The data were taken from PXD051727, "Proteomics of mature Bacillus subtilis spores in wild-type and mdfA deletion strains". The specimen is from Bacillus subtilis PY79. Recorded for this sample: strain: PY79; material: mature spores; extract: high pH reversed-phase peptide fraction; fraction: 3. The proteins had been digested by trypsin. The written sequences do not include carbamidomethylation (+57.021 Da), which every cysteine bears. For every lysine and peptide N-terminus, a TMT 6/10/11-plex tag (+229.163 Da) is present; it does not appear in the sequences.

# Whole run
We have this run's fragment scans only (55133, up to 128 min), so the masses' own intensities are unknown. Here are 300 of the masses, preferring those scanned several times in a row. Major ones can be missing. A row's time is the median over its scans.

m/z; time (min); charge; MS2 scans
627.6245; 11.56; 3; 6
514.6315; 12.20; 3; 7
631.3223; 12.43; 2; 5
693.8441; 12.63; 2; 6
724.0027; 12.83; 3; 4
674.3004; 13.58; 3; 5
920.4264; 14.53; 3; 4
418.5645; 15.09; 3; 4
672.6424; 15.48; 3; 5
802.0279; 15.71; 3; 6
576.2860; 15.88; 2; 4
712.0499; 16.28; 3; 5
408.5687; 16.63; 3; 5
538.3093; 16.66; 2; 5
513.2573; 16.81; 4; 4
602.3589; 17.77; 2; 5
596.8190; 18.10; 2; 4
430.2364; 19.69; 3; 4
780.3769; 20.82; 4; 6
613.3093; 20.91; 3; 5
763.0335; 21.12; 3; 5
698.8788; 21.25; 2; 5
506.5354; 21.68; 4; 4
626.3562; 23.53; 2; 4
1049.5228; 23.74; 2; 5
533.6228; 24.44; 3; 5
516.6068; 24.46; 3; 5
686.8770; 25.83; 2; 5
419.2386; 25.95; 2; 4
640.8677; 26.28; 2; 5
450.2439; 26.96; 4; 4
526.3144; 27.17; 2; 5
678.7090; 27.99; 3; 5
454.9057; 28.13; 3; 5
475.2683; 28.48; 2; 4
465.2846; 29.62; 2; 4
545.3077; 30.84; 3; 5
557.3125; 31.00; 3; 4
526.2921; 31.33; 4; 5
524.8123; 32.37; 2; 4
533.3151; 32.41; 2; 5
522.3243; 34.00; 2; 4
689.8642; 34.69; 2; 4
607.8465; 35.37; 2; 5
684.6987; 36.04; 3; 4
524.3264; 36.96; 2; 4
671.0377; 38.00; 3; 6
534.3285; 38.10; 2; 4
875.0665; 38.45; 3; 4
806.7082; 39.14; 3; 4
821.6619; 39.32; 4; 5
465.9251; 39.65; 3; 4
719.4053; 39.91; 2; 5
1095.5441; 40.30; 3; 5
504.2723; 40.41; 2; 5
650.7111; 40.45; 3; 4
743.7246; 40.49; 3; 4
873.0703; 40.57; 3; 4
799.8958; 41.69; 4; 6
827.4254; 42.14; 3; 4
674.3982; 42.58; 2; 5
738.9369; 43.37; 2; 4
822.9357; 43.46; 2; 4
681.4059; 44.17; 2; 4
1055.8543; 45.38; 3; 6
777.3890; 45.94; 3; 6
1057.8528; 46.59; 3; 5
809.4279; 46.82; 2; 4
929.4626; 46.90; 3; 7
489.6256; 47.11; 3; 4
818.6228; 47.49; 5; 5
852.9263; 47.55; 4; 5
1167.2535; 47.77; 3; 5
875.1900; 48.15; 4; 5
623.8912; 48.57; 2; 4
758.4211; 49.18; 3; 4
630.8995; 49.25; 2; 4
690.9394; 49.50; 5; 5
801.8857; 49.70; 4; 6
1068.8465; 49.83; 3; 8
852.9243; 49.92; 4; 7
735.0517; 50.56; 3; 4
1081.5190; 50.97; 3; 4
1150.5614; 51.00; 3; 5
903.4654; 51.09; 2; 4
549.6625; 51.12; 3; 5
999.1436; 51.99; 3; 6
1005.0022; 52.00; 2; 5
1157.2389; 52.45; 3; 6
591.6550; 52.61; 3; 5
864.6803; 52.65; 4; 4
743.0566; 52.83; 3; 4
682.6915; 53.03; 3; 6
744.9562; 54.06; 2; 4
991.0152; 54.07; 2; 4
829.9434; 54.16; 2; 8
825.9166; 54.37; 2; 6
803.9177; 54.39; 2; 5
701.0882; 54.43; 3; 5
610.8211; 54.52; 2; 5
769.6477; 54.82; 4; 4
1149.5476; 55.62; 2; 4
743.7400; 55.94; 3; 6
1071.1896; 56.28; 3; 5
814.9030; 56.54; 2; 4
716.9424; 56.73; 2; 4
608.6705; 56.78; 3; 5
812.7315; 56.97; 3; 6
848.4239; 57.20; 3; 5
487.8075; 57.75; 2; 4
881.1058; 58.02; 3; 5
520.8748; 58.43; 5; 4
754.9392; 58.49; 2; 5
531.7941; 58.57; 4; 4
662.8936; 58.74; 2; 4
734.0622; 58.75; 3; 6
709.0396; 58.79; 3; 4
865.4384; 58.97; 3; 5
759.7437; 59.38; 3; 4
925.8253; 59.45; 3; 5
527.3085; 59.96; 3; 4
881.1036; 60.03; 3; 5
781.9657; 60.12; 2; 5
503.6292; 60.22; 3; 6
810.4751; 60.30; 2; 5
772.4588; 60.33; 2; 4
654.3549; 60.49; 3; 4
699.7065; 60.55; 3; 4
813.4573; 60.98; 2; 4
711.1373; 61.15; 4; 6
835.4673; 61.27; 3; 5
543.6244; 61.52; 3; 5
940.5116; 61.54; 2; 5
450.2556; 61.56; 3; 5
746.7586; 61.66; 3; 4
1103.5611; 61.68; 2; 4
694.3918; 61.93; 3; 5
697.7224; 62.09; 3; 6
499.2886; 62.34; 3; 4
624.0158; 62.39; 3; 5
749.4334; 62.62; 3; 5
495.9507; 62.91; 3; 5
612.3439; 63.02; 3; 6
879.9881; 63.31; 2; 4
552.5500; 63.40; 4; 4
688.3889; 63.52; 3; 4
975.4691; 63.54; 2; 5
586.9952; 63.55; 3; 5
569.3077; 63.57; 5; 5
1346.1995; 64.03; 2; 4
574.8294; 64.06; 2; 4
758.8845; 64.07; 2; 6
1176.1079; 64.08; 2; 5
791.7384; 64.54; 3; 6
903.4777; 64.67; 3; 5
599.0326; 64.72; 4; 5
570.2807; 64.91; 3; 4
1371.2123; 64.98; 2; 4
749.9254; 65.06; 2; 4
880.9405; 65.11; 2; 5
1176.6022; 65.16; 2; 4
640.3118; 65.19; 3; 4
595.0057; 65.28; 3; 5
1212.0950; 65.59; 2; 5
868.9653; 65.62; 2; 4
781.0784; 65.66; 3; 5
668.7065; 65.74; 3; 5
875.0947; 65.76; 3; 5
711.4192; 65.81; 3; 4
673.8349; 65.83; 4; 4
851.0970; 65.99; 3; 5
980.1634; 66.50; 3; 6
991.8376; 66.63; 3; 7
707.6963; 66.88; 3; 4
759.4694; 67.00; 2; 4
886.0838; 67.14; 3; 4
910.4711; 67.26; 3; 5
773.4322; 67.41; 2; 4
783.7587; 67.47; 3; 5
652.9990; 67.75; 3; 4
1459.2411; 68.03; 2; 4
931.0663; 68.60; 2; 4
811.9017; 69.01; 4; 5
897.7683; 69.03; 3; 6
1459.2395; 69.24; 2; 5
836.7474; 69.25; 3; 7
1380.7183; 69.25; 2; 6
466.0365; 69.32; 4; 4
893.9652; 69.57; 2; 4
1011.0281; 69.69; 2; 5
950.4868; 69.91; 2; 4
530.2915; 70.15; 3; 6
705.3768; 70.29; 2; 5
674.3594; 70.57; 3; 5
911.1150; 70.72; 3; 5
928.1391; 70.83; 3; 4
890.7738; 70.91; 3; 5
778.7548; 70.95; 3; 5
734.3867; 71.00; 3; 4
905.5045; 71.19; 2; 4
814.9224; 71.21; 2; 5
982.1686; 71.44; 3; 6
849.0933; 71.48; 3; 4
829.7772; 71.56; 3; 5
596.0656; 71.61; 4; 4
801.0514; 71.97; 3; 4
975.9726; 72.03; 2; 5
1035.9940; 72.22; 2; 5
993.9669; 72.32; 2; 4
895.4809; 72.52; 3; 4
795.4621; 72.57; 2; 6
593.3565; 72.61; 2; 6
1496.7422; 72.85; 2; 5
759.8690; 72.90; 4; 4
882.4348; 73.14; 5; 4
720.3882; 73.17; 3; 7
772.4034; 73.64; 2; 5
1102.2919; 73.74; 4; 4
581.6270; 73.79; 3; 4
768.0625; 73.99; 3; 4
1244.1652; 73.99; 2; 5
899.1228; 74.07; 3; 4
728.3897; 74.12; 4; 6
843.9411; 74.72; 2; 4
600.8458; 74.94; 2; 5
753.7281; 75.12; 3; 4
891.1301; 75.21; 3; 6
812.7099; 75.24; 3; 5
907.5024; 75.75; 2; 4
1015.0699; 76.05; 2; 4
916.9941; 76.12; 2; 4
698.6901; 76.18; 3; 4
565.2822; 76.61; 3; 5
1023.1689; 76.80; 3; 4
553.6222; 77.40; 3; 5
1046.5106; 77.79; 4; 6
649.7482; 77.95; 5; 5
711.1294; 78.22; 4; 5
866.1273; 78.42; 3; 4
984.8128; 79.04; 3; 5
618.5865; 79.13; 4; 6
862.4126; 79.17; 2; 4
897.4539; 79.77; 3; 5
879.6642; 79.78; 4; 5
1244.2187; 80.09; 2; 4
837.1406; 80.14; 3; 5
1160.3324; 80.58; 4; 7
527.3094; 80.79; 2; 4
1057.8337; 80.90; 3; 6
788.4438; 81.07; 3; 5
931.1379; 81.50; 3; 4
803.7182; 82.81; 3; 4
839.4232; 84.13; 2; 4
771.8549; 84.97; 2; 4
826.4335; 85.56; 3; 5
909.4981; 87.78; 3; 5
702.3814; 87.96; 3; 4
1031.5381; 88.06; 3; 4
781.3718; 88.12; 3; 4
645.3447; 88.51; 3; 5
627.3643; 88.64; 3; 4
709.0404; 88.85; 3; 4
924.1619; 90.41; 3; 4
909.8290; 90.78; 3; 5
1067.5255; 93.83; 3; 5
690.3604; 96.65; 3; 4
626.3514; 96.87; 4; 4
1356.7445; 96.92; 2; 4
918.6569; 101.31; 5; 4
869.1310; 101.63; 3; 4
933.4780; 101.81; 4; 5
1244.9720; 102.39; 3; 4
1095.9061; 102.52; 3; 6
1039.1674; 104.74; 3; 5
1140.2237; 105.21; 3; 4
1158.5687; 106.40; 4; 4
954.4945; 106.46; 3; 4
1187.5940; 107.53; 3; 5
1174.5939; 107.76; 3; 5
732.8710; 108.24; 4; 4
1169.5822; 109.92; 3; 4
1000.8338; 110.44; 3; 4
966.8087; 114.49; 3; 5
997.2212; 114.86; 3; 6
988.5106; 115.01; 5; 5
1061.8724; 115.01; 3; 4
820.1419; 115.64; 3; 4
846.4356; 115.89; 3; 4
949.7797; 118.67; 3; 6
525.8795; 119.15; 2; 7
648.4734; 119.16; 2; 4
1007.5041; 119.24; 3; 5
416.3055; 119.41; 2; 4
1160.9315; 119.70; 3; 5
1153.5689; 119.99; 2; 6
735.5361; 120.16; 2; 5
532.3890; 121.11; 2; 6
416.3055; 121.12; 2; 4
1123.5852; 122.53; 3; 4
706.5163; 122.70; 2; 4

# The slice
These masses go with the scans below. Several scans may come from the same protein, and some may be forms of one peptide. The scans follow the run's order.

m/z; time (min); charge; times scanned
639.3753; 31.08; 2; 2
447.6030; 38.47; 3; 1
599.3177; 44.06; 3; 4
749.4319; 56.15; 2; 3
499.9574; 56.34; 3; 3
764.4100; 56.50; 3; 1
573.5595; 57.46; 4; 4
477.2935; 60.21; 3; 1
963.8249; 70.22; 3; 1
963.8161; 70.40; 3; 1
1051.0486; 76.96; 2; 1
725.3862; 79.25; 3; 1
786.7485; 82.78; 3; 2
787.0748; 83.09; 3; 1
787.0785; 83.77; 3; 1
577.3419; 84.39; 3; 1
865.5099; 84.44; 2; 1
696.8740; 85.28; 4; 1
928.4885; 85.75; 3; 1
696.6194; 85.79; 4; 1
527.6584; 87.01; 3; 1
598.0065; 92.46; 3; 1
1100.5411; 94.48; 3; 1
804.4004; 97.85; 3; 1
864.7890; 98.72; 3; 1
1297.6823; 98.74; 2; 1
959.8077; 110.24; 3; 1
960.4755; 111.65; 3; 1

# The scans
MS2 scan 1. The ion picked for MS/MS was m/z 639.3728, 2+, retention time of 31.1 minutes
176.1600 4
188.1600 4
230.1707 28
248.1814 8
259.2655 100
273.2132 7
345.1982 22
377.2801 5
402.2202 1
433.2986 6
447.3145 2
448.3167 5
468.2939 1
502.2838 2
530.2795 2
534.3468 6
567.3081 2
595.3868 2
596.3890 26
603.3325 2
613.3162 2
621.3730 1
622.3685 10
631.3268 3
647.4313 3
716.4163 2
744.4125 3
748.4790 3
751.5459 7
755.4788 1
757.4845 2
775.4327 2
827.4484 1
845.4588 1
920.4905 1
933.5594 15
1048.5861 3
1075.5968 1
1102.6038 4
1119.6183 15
Proposed sequence: N[Deamidated]GQTLTGK (99%)
Matched peaks:
230.1707  tag ion
345.1982  b1
402.2202  b2
433.2986  y2
502.2838  a3
530.2795  b3
534.3468  y3
603.3325  a4
613.3162  b4-18
631.3268  b4
647.4313  y4
716.4163  a5
744.4125  b5
748.4790  y5
827.4484  b6-18
845.4588  b6
933.5594  y7

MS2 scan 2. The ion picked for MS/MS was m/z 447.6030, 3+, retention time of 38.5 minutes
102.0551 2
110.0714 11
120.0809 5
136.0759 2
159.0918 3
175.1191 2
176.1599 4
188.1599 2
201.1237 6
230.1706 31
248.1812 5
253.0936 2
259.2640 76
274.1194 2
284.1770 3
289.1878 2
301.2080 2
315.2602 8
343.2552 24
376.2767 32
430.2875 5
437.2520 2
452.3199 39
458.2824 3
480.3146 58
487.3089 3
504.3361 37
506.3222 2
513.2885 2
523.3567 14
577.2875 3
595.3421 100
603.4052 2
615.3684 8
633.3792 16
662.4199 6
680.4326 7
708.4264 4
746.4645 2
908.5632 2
Proposed sequence: LHDLEGAK (99%)
Matched peaks:
102.0551  immonium E
110.0714  immonium H
230.1706  tag ion
253.0936  internal HD
315.2602  a1
343.2552  b1
376.2767  y1
430.2875  y2-17
452.3199  a2
480.3146  b2
487.3089  y3-17
504.3361  y3
595.3421  b3
615.3684  y4-18
633.3792  y4
680.4326  a4
708.4264  b4
746.4645  y5

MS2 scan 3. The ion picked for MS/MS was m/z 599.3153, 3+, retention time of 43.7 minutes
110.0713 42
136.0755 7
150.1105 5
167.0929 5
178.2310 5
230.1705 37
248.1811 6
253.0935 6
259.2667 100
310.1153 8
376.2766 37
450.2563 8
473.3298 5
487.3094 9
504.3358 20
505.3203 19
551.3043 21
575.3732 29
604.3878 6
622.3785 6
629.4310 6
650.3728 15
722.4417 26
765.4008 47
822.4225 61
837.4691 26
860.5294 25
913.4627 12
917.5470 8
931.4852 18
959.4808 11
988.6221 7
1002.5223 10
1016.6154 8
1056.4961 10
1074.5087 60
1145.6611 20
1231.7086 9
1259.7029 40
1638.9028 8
Proposed sequence: GYTVDGHDFAQK (99%)
Matched peaks:
110.0713  immonium H
136.0755  immonium Y
230.1705  tag ion
253.0935  internal HD
310.1153  internal DGH
376.2766  y1
450.2563  b2
487.3094  y2-17
504.3358  y2
551.3043  b3
575.3732  y3
622.3785  a4
650.3728  b4
722.4417  y4
765.4008  b5
822.4225  b6
837.4691  y5
931.4852  a7
959.4808  b7
1056.4961  b8-18
1074.5087  b8

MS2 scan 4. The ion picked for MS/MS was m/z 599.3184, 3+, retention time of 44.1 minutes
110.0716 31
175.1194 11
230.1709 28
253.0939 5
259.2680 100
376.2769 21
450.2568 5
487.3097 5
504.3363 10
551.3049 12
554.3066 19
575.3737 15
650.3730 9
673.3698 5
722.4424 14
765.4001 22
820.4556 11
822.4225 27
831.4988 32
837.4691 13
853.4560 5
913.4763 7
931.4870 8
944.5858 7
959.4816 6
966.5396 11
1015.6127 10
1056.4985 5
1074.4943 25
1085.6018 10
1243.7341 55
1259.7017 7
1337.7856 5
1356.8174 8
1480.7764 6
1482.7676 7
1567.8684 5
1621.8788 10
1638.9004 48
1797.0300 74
Same precursor as scan 3 and at about the same time. Shared peaks include that scan's b5, b6, b7, y1, y2, y3, y4 and y5.
Proposed sequence: GYTVDGHDFAQK (99%)
Matched peaks:
110.0716  immonium H
230.1709  tag ion
376.2769  y1
450.2568  b2
487.3097  y2-17
504.3363  y2
551.3049  b3
575.3737  y3
650.3730  b4
722.4424  y4
765.4001  b5
822.4225  b6
837.4691  y5
931.4870  a7
959.4816  b7
1056.4985  b8-18

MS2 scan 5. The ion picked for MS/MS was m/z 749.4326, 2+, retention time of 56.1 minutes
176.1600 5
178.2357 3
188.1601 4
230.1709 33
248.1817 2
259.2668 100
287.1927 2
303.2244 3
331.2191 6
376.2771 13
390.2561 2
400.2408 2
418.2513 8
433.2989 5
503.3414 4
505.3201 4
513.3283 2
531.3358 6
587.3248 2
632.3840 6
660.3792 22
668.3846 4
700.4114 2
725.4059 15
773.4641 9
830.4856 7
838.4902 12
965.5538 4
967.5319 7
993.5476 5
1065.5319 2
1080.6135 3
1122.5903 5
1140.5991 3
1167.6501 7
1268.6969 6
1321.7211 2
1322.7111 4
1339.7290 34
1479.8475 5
Proposed sequence: TSLELGYEK (99%)
Matched peaks:
230.1709  tag ion
303.2244  a1
331.2191  b1
376.2771  y1
390.2561  a2
400.2408  b2-18
418.2513  b2
503.3414  a3
505.3201  y2
513.3283  b3-18
531.3358  b3
632.3840  a4
660.3792  b4
668.3846  y3
725.4059  y4
773.4641  b5
830.4856  b6
838.4902  y5
965.5538  a7
967.5319  y6
993.5476  b7
1080.6135  y7
1122.5903  b8
1167.6501  y8

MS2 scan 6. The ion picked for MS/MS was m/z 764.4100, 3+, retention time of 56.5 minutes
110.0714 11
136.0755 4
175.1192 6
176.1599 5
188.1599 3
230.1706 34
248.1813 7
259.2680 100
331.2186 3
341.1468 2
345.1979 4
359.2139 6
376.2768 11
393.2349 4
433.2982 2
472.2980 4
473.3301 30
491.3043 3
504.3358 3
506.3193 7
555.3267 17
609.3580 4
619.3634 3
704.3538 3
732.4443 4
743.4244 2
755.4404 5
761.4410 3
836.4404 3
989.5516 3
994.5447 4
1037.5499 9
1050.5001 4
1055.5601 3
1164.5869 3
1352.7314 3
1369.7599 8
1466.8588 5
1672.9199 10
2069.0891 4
Proposed sequence: EIHLN[Deamidated]AEYKDPSLM[Oxidation]R (60%)
Matched peaks:
110.0714  immonium H
136.0755  immonium Y
175.1192  y1
230.1706  tag ion
331.2186  a1
359.2139  b1
472.2980  b2
555.3267  y5-64
609.3580  b3
1037.5499  b7

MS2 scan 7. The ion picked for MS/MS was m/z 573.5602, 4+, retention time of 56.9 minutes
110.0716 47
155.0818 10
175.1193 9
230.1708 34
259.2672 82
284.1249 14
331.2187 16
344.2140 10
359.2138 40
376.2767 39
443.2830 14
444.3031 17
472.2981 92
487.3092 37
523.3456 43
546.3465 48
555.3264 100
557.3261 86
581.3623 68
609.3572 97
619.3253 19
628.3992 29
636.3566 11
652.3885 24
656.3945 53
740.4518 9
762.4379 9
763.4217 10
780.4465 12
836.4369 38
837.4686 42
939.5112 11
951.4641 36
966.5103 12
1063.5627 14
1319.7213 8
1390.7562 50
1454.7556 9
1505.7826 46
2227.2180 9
Proposed sequence: EIHLN[Deamidated]AEYKDPSLM[Oxidation]R (60%)
Matched peaks:
110.0716  immonium H
175.1193  y1
230.1708  tag ion
331.2187  a1
359.2138  b1
444.3031  a2
472.2981  b2
555.3264  y5-64
581.3623  a3
609.3572  b3
619.3253  y5
636.3566  internal YKD
837.4686  b5
1319.7213  y9-64
1390.7562  y10-64
1454.7556  y10
1505.7826  y11-64

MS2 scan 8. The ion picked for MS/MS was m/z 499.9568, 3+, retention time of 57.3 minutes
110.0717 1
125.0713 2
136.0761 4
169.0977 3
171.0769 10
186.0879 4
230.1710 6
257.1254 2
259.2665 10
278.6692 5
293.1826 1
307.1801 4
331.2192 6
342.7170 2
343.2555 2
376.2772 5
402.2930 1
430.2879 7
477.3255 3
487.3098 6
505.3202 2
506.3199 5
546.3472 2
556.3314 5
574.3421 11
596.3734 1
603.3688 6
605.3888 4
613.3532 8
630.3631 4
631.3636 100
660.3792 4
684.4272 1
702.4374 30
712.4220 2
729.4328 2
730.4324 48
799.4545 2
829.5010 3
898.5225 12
The same neutral mass as scan 5, at another charge. Recurring here: that scan's b1, b4, y1 and y2.
Proposed sequence: TSLELGYEK (90%)
Matched peaks:
136.0761  immonium Y
230.1710  tag ion
331.2192  b1
376.2772  y1
487.3098  y2-18
505.3202  y2
660.3792  b4

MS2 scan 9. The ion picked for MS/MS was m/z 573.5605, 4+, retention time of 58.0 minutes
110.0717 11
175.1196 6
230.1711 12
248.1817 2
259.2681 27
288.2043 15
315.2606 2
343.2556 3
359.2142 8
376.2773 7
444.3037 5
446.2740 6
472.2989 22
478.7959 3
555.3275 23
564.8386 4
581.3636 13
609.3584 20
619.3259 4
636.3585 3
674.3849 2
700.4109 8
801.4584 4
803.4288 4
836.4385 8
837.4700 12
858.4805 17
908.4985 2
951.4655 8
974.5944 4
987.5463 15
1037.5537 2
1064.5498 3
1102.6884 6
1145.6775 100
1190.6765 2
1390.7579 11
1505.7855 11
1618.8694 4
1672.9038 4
Proposed sequence: EIHLN[Deamidated]AEYKDPSLM[Oxidation]R (95%)
Matched peaks:
110.0717  immonium H
175.1196  y1
230.1711  tag ion
359.2142  b1
444.3037  a2
472.2989  b2
555.3275  y5-64
581.3636  a3
609.3584  b3
619.3259  y5
636.3585  internal YKD
837.4700  b5
1037.5537  b7
1190.6765  y8-64
1390.7579  y10-64
1505.7855  y11-64
1618.8694  y12-64
1672.9038  b10

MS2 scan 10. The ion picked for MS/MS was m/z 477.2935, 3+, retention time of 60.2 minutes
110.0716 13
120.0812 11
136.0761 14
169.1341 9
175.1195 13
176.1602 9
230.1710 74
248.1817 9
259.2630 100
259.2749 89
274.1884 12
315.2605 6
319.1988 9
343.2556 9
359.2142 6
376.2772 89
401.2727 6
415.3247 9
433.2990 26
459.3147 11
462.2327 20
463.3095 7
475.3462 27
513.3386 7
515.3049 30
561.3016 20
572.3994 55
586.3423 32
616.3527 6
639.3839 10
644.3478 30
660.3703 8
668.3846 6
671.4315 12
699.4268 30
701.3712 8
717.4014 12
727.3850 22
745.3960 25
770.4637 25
Proposed sequence: IGDETLPVK (99%)
Matched peaks:
230.1710  tag ion
315.2605  a1
343.2556  b1
376.2772  y1
475.3462  y2
515.3049  b3
572.3994  y3
616.3527  a4
644.3478  b4
717.4014  a5
727.3850  b5-18
745.3960  b5

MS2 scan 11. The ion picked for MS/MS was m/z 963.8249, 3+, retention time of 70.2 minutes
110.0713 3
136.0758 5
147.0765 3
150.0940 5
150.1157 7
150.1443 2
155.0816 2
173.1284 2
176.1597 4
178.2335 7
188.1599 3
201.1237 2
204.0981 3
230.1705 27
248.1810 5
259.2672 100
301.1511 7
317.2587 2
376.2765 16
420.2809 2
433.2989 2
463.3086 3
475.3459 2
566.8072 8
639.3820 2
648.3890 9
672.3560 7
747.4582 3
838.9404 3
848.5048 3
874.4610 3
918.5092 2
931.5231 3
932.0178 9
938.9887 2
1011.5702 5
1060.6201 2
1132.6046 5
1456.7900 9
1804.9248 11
Proposed sequence: WKDEDPNIYGAGAVNAENSVPGQ (90%)
Matched peaks:
136.0758  immonium Y
147.0765  y1
204.0981  y2
230.1705  tag ion
301.1511  y3
566.8072  b5(2+)
672.3560  b7(2+)
838.9404  b10(2+)
874.4610  b11(2+)
1132.6046  b5
1456.7900  b8
1804.9248  b12

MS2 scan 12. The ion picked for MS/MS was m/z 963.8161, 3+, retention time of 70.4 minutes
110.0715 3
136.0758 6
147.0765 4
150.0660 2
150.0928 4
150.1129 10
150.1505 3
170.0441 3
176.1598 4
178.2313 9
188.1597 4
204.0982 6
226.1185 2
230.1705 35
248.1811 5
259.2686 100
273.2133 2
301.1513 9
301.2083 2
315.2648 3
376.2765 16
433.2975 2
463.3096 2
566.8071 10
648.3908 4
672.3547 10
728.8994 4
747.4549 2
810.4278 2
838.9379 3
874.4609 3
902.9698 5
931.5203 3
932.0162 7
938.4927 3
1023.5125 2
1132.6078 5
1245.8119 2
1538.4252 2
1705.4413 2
Same precursor as scan 11 and at about the same time. Recurring here: scan 11's b5, b5(2+), b7(2+), b10(2+), b11(2+), y1, y2 and y3.
Proposed sequence: WKDEDPNIYGAGAVNAENSVPGQ (99%)
Matched peaks:
136.0758  immonium Y
147.0765  y1
204.0982  y2
230.1705  tag ion
301.1513  y3
566.8071  b5(2+)
672.3547  b7(2+)
728.8994  b8(2+)
810.4278  b9(2+)
838.9379  b10(2+)
874.4609  b11(2+)
902.9698  b12(2+)
938.4927  b13(2+)
1132.6078  b5

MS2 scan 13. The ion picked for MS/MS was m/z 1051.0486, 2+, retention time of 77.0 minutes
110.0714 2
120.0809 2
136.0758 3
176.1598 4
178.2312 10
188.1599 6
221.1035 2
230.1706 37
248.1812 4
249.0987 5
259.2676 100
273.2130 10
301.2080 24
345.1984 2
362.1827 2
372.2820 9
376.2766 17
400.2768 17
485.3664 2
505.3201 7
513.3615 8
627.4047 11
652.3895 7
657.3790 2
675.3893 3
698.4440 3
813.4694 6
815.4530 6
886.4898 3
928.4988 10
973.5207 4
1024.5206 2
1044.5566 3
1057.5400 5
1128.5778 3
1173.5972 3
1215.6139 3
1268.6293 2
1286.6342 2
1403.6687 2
Proposed sequence: AVLNADDEASAYFEK (99%)
Matched peaks:
120.0809  immonium F
136.0758  immonium Y
230.1706  tag ion
273.2130  a1
301.2080  b1
372.2820  a2
376.2766  y1
400.2768  b2
485.3664  a3
505.3201  y2
513.3615  b3
627.4047  b4
652.3895  y3
698.4440  b5
813.4694  b6
815.4530  y4
886.4898  y5
928.4988  b7
973.5207  y6
1044.5566  y7
1057.5400  b8
1128.5778  b9
1173.5972  y8
1215.6139  b10
1268.6293  b11-18
1403.6687  y10

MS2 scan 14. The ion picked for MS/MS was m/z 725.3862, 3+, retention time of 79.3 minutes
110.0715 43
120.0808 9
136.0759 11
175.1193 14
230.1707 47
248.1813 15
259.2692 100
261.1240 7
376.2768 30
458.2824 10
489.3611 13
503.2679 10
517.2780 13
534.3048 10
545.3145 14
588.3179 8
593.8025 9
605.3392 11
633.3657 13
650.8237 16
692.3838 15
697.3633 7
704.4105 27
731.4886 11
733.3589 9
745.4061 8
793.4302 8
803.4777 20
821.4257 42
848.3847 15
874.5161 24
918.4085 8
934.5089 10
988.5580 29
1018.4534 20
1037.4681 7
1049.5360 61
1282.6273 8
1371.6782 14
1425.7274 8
Proposed sequence: VESFELDHNAVVAPYVR (99%)
Matched peaks:
110.0715  immonium H
120.0808  immonium F
136.0759  immonium Y
175.1193  y1
230.1707  tag ion
261.1240  internal PY
458.2824  b2
517.2780  y4-17
534.3048  y4
545.3145  b3
588.3179  y5-17
593.8025  b8(2+)
605.3392  y5
650.8237  b9(2+)
692.3838  b4
704.4105  y6
793.4302  a5
803.4777  y7
821.4257  b5
874.5161  y8
934.5089  b6
988.5580  y9
1049.5360  b7
1282.6273  b9-18
1371.6782  b10

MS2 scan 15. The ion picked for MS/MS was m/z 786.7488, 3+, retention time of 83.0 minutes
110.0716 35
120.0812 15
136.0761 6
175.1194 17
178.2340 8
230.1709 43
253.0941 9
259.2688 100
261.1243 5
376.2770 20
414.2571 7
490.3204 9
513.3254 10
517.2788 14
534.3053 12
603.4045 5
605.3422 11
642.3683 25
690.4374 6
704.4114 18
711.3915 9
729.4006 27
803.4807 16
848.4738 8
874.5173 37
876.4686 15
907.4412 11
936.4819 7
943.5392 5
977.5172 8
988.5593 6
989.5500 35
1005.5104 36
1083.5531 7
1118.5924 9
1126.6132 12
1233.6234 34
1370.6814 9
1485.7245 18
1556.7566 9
Relative to scan 14, this peptide measures about 184.09 Da heavier. Recurring here: that scan's y1, y4, y5, y6, y7, y8 and y9. Moved by the same mass: scan 14's b2 to 642.3683 (b4 here), b3 to 729.4006 (b5 here), b4 to 876.4686 (b6 here), b5 to 1005.5104 (b7 here), b6 to 1118.5924 (b8 here).
Proposed sequence: PSVESFELDHNAVVAPYVR (99%)
Matched peaks:
110.0716  immonium H
120.0812  immonium F
136.0761  immonium Y
175.1194  y1
230.1709  tag ion
253.0941  internal DH
261.1243  internal PY
414.2571  b2
513.3254  b3
517.2788  y4-17
534.3053  y4
605.3422  y5
642.3683  b4
704.4114  y6
711.3915  b5-18
729.4006  b5
803.4807  y7
848.4738  a6
874.5173  y8
876.4686  b6
977.5172  a7
988.5593  y9
1005.5104  b7
1083.5531  b18-18(2+)
1118.5924  b8
1233.6234  b9
1370.6814  b10

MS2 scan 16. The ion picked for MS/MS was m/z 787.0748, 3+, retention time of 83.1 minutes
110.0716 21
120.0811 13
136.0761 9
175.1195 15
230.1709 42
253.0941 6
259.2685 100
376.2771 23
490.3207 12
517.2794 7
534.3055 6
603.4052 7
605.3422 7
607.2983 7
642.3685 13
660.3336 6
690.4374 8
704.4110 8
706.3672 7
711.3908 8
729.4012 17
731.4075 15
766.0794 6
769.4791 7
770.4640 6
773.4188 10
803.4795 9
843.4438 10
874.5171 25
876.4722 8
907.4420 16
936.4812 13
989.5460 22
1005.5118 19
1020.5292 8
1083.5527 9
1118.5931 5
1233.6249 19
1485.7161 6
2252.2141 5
Against scan 15, the neutral mass is about 0.98 Da heavier. The peaks in common include that scan's b8, b9, y1, y4, y5, y6, y7 and y8. Moved by the same mass: scan 15's y9 to 989.5460.
Proposed sequence: PSVESFELDHN[Deamidated]AVVAPYVR (99%)
Matched peaks:
110.0716  immonium H
120.0811  immonium F
136.0761  immonium Y
175.1195  y1
230.1709  tag ion
253.0941  internal DH
517.2794  y4-17
534.3055  y4
605.3422  y5
642.3685  b4
704.4110  y6
711.3908  b5-18
729.4012  b5
803.4795  y7
874.5171  y8
876.4722  b6
989.5460  y9
1005.5118  b7
1118.5931  b8
1233.6249  b9
1485.7161  b11

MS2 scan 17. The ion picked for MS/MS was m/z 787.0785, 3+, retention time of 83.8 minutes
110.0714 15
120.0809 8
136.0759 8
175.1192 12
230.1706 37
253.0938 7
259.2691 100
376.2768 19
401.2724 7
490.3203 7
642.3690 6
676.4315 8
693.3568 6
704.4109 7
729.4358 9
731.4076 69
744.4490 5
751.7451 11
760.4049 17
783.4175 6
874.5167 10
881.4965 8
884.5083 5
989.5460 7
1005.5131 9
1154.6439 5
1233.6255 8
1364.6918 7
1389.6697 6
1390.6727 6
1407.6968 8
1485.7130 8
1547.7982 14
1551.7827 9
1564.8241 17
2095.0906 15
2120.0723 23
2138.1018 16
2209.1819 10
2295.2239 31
The same precursor as scan 16. Recurring here: that scan's b4, b7, b9, b11, y1, y6, y8 and y9.
Proposed sequence: PSVESFELDHN[Deamidated]AVVAPYVR (90%)
Matched peaks:
110.0714  immonium H
120.0809  immonium F
136.0759  immonium Y
175.1192  y1
230.1706  tag ion
642.3690  b4
704.4109  y6
874.5167  y8
989.5460  y9
1005.5131  b7
1233.6255  b9
1485.7130  b11

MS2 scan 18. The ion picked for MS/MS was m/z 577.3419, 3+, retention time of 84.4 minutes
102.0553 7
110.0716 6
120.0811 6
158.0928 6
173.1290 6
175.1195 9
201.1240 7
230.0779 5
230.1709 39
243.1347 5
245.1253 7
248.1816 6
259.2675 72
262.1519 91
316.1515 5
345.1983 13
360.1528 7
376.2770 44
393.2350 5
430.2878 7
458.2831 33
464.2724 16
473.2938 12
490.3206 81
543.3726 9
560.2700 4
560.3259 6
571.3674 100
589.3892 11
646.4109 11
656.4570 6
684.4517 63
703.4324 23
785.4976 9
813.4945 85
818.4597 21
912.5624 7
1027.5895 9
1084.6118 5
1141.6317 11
Proposed sequence: DLLIEVDGGVNK (99%)
Matched peaks:
102.0553  immonium E
230.0779  internal DGG
230.1709  tag ion
243.1347  internal IE
345.1983  b1
376.2770  y1
430.2878  a2
458.2831  b2
473.2938  y2-17
490.3206  y2
543.3726  a3
571.3674  b3
589.3892  y3
646.4109  y4
656.4570  a4
684.4517  b4
703.4324  y5
785.4976  a5
813.4945  b5
818.4597  y6
912.5624  b6
1027.5895  b7
1084.6118  b8
1141.6317  b9

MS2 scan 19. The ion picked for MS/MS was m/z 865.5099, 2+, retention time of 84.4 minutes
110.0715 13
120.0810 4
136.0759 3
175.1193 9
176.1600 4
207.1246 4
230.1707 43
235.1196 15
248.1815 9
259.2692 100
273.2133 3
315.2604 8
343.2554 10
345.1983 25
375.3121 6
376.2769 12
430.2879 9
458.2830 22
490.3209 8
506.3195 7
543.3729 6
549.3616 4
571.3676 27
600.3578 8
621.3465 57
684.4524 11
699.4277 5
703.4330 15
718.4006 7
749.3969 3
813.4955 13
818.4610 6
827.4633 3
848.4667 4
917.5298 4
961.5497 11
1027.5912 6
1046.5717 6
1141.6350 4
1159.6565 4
The same neutral mass as scan 18, at another charge and at about the same time. Recurring here: that scan's b4, b5, b7, b9, y1, y2, y5 and y6.
Proposed sequence: DLLIEVDGGVNK (99%)
Matched peaks:
230.1707  tag ion
345.1983  b1
376.2769  y1
430.2879  a2
458.2830  b2
490.3209  y2
543.3729  a3
571.3676  b3
684.4524  b4
703.4330  y5
813.4955  b5
818.4610  y6
917.5298  y7
1027.5912  b7
1046.5717  y8
1141.6350  b9
1159.6565  y9

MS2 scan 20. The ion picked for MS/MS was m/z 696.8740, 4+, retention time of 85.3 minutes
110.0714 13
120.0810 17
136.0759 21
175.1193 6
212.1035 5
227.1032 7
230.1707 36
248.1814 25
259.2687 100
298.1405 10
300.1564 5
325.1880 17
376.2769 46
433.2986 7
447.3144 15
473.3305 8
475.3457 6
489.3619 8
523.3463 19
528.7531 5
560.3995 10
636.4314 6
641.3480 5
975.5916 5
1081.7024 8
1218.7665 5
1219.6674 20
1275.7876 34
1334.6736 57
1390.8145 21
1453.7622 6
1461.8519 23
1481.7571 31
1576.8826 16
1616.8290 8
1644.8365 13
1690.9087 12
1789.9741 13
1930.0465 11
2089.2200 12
Proposed sequence: KTGTEEDDFYLQDM[Oxidation]IFK picked at isotope +1 (90%)
Matched peaks:
120.0810  immonium F
136.0759  immonium Y
230.1707  tag ion
376.2769  y1
523.3463  y2
636.4314  y3
975.5916  b5
1219.6674  b7
1453.7622  a9
1481.7571  b9
1616.8290  a10
1644.8365  b10

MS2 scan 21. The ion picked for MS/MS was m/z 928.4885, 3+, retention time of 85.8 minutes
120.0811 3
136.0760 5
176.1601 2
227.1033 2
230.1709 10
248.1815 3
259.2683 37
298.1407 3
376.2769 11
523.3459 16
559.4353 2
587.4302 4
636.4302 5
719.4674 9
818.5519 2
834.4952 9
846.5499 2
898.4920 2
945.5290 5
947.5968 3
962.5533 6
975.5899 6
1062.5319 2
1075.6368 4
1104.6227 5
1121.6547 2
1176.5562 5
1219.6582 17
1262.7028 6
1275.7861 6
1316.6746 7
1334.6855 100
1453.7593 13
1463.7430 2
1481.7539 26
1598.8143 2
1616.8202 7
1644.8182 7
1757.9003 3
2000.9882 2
Proposed sequence: KTGTEEDDFYLQDM[Oxidation]IFK (99%)
Matched peaks:
120.0811  immonium F
136.0760  immonium Y
230.1709  tag ion
376.2769  y1
523.3459  y2
559.4353  a1
587.4302  b1
636.4302  y3
719.4674  y4-64
818.5519  a4
834.4952  y5-64
846.5499  b4
898.4920  y5
947.5968  a5
962.5533  y6-64
975.5899  b5
1075.6368  y7-64
1104.6227  b6
1219.6582  b7
1316.6746  b8-18
1334.6855  b8
1453.7593  a9
1463.7430  b9-18
1481.7539  b9
1616.8202  a10
1644.8182  b10
1757.9003  b11
2000.9882  b13

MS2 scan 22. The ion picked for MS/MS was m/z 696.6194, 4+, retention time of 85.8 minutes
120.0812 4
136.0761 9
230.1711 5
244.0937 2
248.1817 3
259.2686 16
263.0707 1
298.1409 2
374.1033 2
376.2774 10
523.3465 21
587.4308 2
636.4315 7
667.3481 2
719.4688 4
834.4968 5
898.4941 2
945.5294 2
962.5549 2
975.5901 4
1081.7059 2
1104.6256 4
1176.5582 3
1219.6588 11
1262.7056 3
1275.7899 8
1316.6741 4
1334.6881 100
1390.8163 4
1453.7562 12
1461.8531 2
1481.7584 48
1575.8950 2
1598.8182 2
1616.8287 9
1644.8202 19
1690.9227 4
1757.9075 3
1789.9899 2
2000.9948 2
Same neutral mass as scan 21, in a different charge state and at about the same time. Shared peaks include scan 21's b9, b10, b11, b13, y1, y2, y3 and y5.
Proposed sequence: KTGTEEDDFYLQDM[Oxidation]IFK (99%)
Matched peaks:
120.0812  immonium F
136.0761  immonium Y
230.1711  tag ion
244.0937  internal QD
263.0707  internal DM[Oxidation]
376.2774  y1
523.3465  y2
587.4308  b1
636.4315  y3
719.4688  y4-64
834.4968  y5-64
898.4941  y5
962.5549  y6-64
975.5901  b5
1104.6256  b6
1219.6588  b7
1316.6741  b8-18
1334.6881  b8
1453.7562  a9
1481.7584  b9
1616.8287  a10
1644.8202  b10
1757.9075  b11
2000.9948  b13

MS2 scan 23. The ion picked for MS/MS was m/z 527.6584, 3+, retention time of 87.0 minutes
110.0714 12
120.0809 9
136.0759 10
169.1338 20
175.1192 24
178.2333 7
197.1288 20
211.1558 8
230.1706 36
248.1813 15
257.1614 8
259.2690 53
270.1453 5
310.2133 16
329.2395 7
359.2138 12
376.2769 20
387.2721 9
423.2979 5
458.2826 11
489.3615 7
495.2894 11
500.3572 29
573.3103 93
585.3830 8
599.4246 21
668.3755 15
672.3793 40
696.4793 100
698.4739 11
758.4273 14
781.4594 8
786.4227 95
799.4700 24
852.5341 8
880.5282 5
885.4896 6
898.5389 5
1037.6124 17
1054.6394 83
Proposed sequence: EVDVNVPVIIVR (99%)
Matched peaks:
169.1338  internal VP-28
175.1192  y1
197.1288  internal VP
230.1706  tag ion
257.1614  y2-17
310.2133  internal PVI
359.2138  b1
387.2721  y3
423.2979  internal PVII
458.2826  b2
500.3572  y4
573.3103  b3
599.4246  y5
672.3793  b4
696.4793  y6
758.4273  a5
786.4227  b5
885.4896  b6

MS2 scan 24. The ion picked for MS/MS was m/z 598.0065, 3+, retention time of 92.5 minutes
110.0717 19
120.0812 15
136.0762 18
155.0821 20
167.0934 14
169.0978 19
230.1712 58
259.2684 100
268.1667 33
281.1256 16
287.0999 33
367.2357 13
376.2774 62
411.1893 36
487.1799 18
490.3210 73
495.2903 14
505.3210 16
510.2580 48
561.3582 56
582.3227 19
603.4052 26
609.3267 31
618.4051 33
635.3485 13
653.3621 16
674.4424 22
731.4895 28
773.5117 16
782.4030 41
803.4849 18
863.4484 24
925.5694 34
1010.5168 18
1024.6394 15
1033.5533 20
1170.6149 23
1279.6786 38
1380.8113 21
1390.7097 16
Proposed sequence: unknown

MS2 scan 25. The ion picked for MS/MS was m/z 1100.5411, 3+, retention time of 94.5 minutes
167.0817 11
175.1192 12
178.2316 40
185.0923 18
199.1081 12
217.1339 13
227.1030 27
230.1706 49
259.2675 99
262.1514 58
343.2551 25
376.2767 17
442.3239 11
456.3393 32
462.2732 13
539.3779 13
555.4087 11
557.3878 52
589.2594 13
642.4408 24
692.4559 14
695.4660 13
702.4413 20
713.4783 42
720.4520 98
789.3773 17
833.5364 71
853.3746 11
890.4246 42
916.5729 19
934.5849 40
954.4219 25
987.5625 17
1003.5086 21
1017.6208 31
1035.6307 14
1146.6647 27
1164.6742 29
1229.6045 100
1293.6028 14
Proposed sequence: LLTYLTTEPSVNDSQDPEITSIEM[Oxidation]DSR (99%)
Matched peaks:
167.0817  internal PS-18
175.1192  y1
185.0923  internal PS
199.1081  internal EP-28
227.1030  internal EP
230.1706  tag ion
262.1514  y2
343.2551  b1
456.3393  b2
539.3779  b3-18
557.3878  b3
589.2594  y5-64
692.4559  a4
702.4413  b4-18
720.4520  b4
789.3773  y7-64
833.5364  b5
853.3746  y7
890.4246  y8-64
916.5729  b6-18
934.5849  b6
954.4219  y8
1003.5086  y9-64
1017.6208  b7-18
1035.6307  b7
1146.6647  b8-18
1164.6742  b8
1229.6045  y11-64
1293.6028  y11

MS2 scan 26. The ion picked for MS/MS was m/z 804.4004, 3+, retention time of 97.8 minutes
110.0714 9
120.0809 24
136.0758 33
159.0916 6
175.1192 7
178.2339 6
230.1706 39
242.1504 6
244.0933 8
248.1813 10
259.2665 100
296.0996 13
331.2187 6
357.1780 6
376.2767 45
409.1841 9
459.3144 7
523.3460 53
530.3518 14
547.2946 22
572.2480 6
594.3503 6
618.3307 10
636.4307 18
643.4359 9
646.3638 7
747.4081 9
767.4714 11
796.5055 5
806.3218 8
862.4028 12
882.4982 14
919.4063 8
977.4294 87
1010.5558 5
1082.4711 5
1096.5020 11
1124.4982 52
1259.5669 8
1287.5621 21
Proposed sequence: TGTEEDDFYLQDMIFK picked at isotope +1 (99%)
Matched peaks:
120.0809  immonium F
136.0758  immonium Y
230.1706  tag ion
242.1504  internal LQ
244.0933  internal QD
331.2187  b1
357.1780  internal LQD
376.2767  y1
523.3460  y2
618.3307  b4
636.4307  y3
767.4714  y4
862.4028  b6
882.4982  y5
977.4294  b7
1010.5558  y6
1096.5020  a8
1124.4982  b8
1259.5669  a9
1287.5621  b9

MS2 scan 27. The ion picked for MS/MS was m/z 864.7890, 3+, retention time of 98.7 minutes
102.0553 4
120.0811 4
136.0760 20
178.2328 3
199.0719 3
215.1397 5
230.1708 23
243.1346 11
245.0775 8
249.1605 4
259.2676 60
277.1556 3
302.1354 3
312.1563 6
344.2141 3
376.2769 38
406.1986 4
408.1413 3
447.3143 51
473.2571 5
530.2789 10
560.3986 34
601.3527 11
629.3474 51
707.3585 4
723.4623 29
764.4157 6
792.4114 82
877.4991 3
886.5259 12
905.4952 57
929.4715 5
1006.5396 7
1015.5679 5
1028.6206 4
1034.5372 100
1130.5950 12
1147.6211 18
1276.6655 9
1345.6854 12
Proposed sequence: NEGVYLELESVDEYYLAK (99%)
Matched peaks:
102.0553  immonium E
136.0760  immonium Y
215.1397  internal LE-28
230.1708  tag ion
243.1346  internal LE
245.0775  internal DE
249.1605  internal YL-28
277.1556  internal YL
302.1354  internal SVD
344.2141  b1
376.2769  y1
406.1986  internal YLE
408.1413  internal DEY
447.3143  y2
473.2571  b2
530.2789  b3
560.3986  y3
601.3527  a4
629.3474  b4
723.4623  y4
764.4157  a5
792.4114  b5
877.4991  a6
886.5259  y5
905.4952  b6
1006.5396  a7
1015.5679  y6
1034.5372  b7
1130.5950  y7
1147.6211  b8
1276.6655  b9
1345.6854  b10-18

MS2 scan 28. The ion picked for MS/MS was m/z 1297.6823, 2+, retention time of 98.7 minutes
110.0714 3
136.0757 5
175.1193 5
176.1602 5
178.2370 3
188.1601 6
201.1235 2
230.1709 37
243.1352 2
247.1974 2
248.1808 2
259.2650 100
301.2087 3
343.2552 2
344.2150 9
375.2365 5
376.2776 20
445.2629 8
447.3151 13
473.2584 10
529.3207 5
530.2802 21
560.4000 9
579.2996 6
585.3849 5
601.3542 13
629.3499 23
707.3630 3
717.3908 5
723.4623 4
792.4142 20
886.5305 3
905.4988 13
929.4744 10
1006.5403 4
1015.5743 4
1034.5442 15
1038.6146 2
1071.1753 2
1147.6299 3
Proposed sequence: NEGVYLELESVDEYYLAK picked at isotope +2 (99%)
Matched peaks:
136.0757  immonium Y
230.1709  tag ion
243.1352  internal LE
344.2150  b1
376.2776  y1
445.2629  a2
447.3151  y2
473.2584  b2
530.2802  b3
560.4000  y3
601.3542  a4
629.3499  b4
723.4623  y4
792.4142  b5
886.5305  y5
905.4988  b6
1006.5403  a7
1015.5743  y6
1034.5442  b7
1147.6299  b8

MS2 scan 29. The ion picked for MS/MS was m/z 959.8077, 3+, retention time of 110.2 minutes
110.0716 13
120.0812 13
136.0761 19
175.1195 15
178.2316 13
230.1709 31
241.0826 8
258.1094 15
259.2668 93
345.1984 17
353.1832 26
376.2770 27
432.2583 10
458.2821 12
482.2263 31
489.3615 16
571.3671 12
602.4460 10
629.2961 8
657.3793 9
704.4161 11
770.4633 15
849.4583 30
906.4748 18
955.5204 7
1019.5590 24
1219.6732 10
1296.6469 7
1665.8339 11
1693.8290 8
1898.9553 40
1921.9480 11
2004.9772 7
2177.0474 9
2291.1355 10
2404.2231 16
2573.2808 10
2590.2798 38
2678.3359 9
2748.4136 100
Proposed sequence: LADGAIFYAVDDDANFSLMSDLER (60%)
Matched peaks:
120.0812  immonium F
136.0761  immonium Y
175.1195  y1
230.1709  tag ion
657.3793  b5
770.4633  b6

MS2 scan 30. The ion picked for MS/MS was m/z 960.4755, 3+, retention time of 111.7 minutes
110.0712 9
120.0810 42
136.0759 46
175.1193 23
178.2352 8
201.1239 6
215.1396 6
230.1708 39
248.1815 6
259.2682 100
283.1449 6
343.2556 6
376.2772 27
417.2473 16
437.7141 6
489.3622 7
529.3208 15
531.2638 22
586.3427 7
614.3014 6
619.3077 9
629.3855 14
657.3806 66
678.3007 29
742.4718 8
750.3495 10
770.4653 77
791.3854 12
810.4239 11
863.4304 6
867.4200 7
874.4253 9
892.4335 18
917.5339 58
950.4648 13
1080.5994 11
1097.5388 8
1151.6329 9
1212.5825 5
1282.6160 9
Proposed sequence: LADGAIFYAVDDDANFSLMSDLER picked at isotope +2 (90%)
Matched peaks:
120.0810  immonium F
136.0759  immonium Y
175.1193  y1
201.1239  internal SL
230.1708  tag ion
343.2556  b1
417.2473  y3
529.3208  b3
586.3427  b4
619.3077  y5
629.3855  a5
657.3806  b5
742.4718  a6
750.3495  y6
770.4653  b6
863.4304  y7
917.5339  b7
950.4648  y8
1080.5994  b8
1097.5388  y9
1151.6329  b9
1282.6160  y11

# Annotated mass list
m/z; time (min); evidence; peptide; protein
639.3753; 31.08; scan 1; N[Deamidated]GQTLTGK; aprX
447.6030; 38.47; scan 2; LHDLEGAK; luxS
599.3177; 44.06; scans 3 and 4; GYTVDGHDFAQK; murE
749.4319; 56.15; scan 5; TSLELGYEK; cotH
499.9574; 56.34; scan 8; TSLELGYEK; cotH
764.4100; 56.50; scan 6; EIHLN[Deamidated]AEYKDPSLM[Oxidation]R (uncertain); cotH, if the peptide is right
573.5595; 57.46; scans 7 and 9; EIHLN[Deamidated]AEYKDPSLM[Oxidation]R; cotH
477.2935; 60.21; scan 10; IGDETLPVK; murE
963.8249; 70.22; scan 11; WKDEDPNIYGAGAVNAENSVPGQ; aprX
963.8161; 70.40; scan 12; WKDEDPNIYGAGAVNAENSVPGQ; aprX
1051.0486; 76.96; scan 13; AVLNADDEASAYFEK; murE
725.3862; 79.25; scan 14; VESFELDHNAVVAPYVR; luxS
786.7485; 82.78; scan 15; PSVESFELDHNAVVAPYVR; luxS
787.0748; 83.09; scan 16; PSVESFELDHN[Deamidated]AVVAPYVR; luxS
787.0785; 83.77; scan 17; PSVESFELDHN[Deamidated]AVVAPYVR; luxS
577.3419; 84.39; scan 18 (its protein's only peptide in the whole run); DLLIEVDGGVNK; rpe (rests on one peptide)
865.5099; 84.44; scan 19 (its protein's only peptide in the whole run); DLLIEVDGGVNK; rpe (rests on one peptide)
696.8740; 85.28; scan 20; KTGTEEDDFYLQDM[Oxidation]IFK picked at isotope +1; cotH
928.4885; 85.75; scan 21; KTGTEEDDFYLQDM[Oxidation]IFK; cotH
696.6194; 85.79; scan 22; KTGTEEDDFYLQDM[Oxidation]IFK; cotH
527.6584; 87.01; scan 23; EVDVNVPVIIVR; murE
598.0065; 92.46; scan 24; unknown; -
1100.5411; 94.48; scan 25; LLTYLTTEPSVNDSQDPEITSIEM[Oxidation]DSR; murE
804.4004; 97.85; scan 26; TGTEEDDFYLQDMIFK picked at isotope +1; cotH
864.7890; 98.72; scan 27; NEGVYLELESVDEYYLAK; cotH
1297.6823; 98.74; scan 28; NEGVYLELESVDEYYLAK picked at isotope +2; cotH
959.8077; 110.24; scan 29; LADGAIFYAVDDDANFSLMSDLER (uncertain); cotH, if the peptide is right
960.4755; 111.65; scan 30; LADGAIFYAVDDDANFSLMSDLER picked at isotope +2; cotH

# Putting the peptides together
- Scans 1, 11 and 12: 2 peptides of Serine protease AprX (aprX, O31788). These scans cover residues 140-147 and 420-442 of its 442 residues.
- Scans 2, 14, 15, 16 and 17: 3 peptides of S-ribosylhomocysteine lyase (luxS, O34667). These scans cover residues 2-20 and 131-138 of its 157 residues.
- Scans 3, 4, 10, 13, 23 and 25: 5 peptides of UDP-N-acetylmuramoyl-L-alanyl-D-glutamate--2,6-diaminopimelate ligase (murE, Q03523). These scans cover residues 6-32, 45-56, 70-81, 141-149 and 237-251 of its 494 residues.
- Scans 5, 8, 9, 20, 21, 22, 26, 27, 28 and 30: 6 peptides of Inner spore coat protein H (cotH, Q45535). These scans cover residues 77-91, 120-137, 140-163 and 167-192 of its 362 residues. Scans 6, 7 and 29 may belong here too.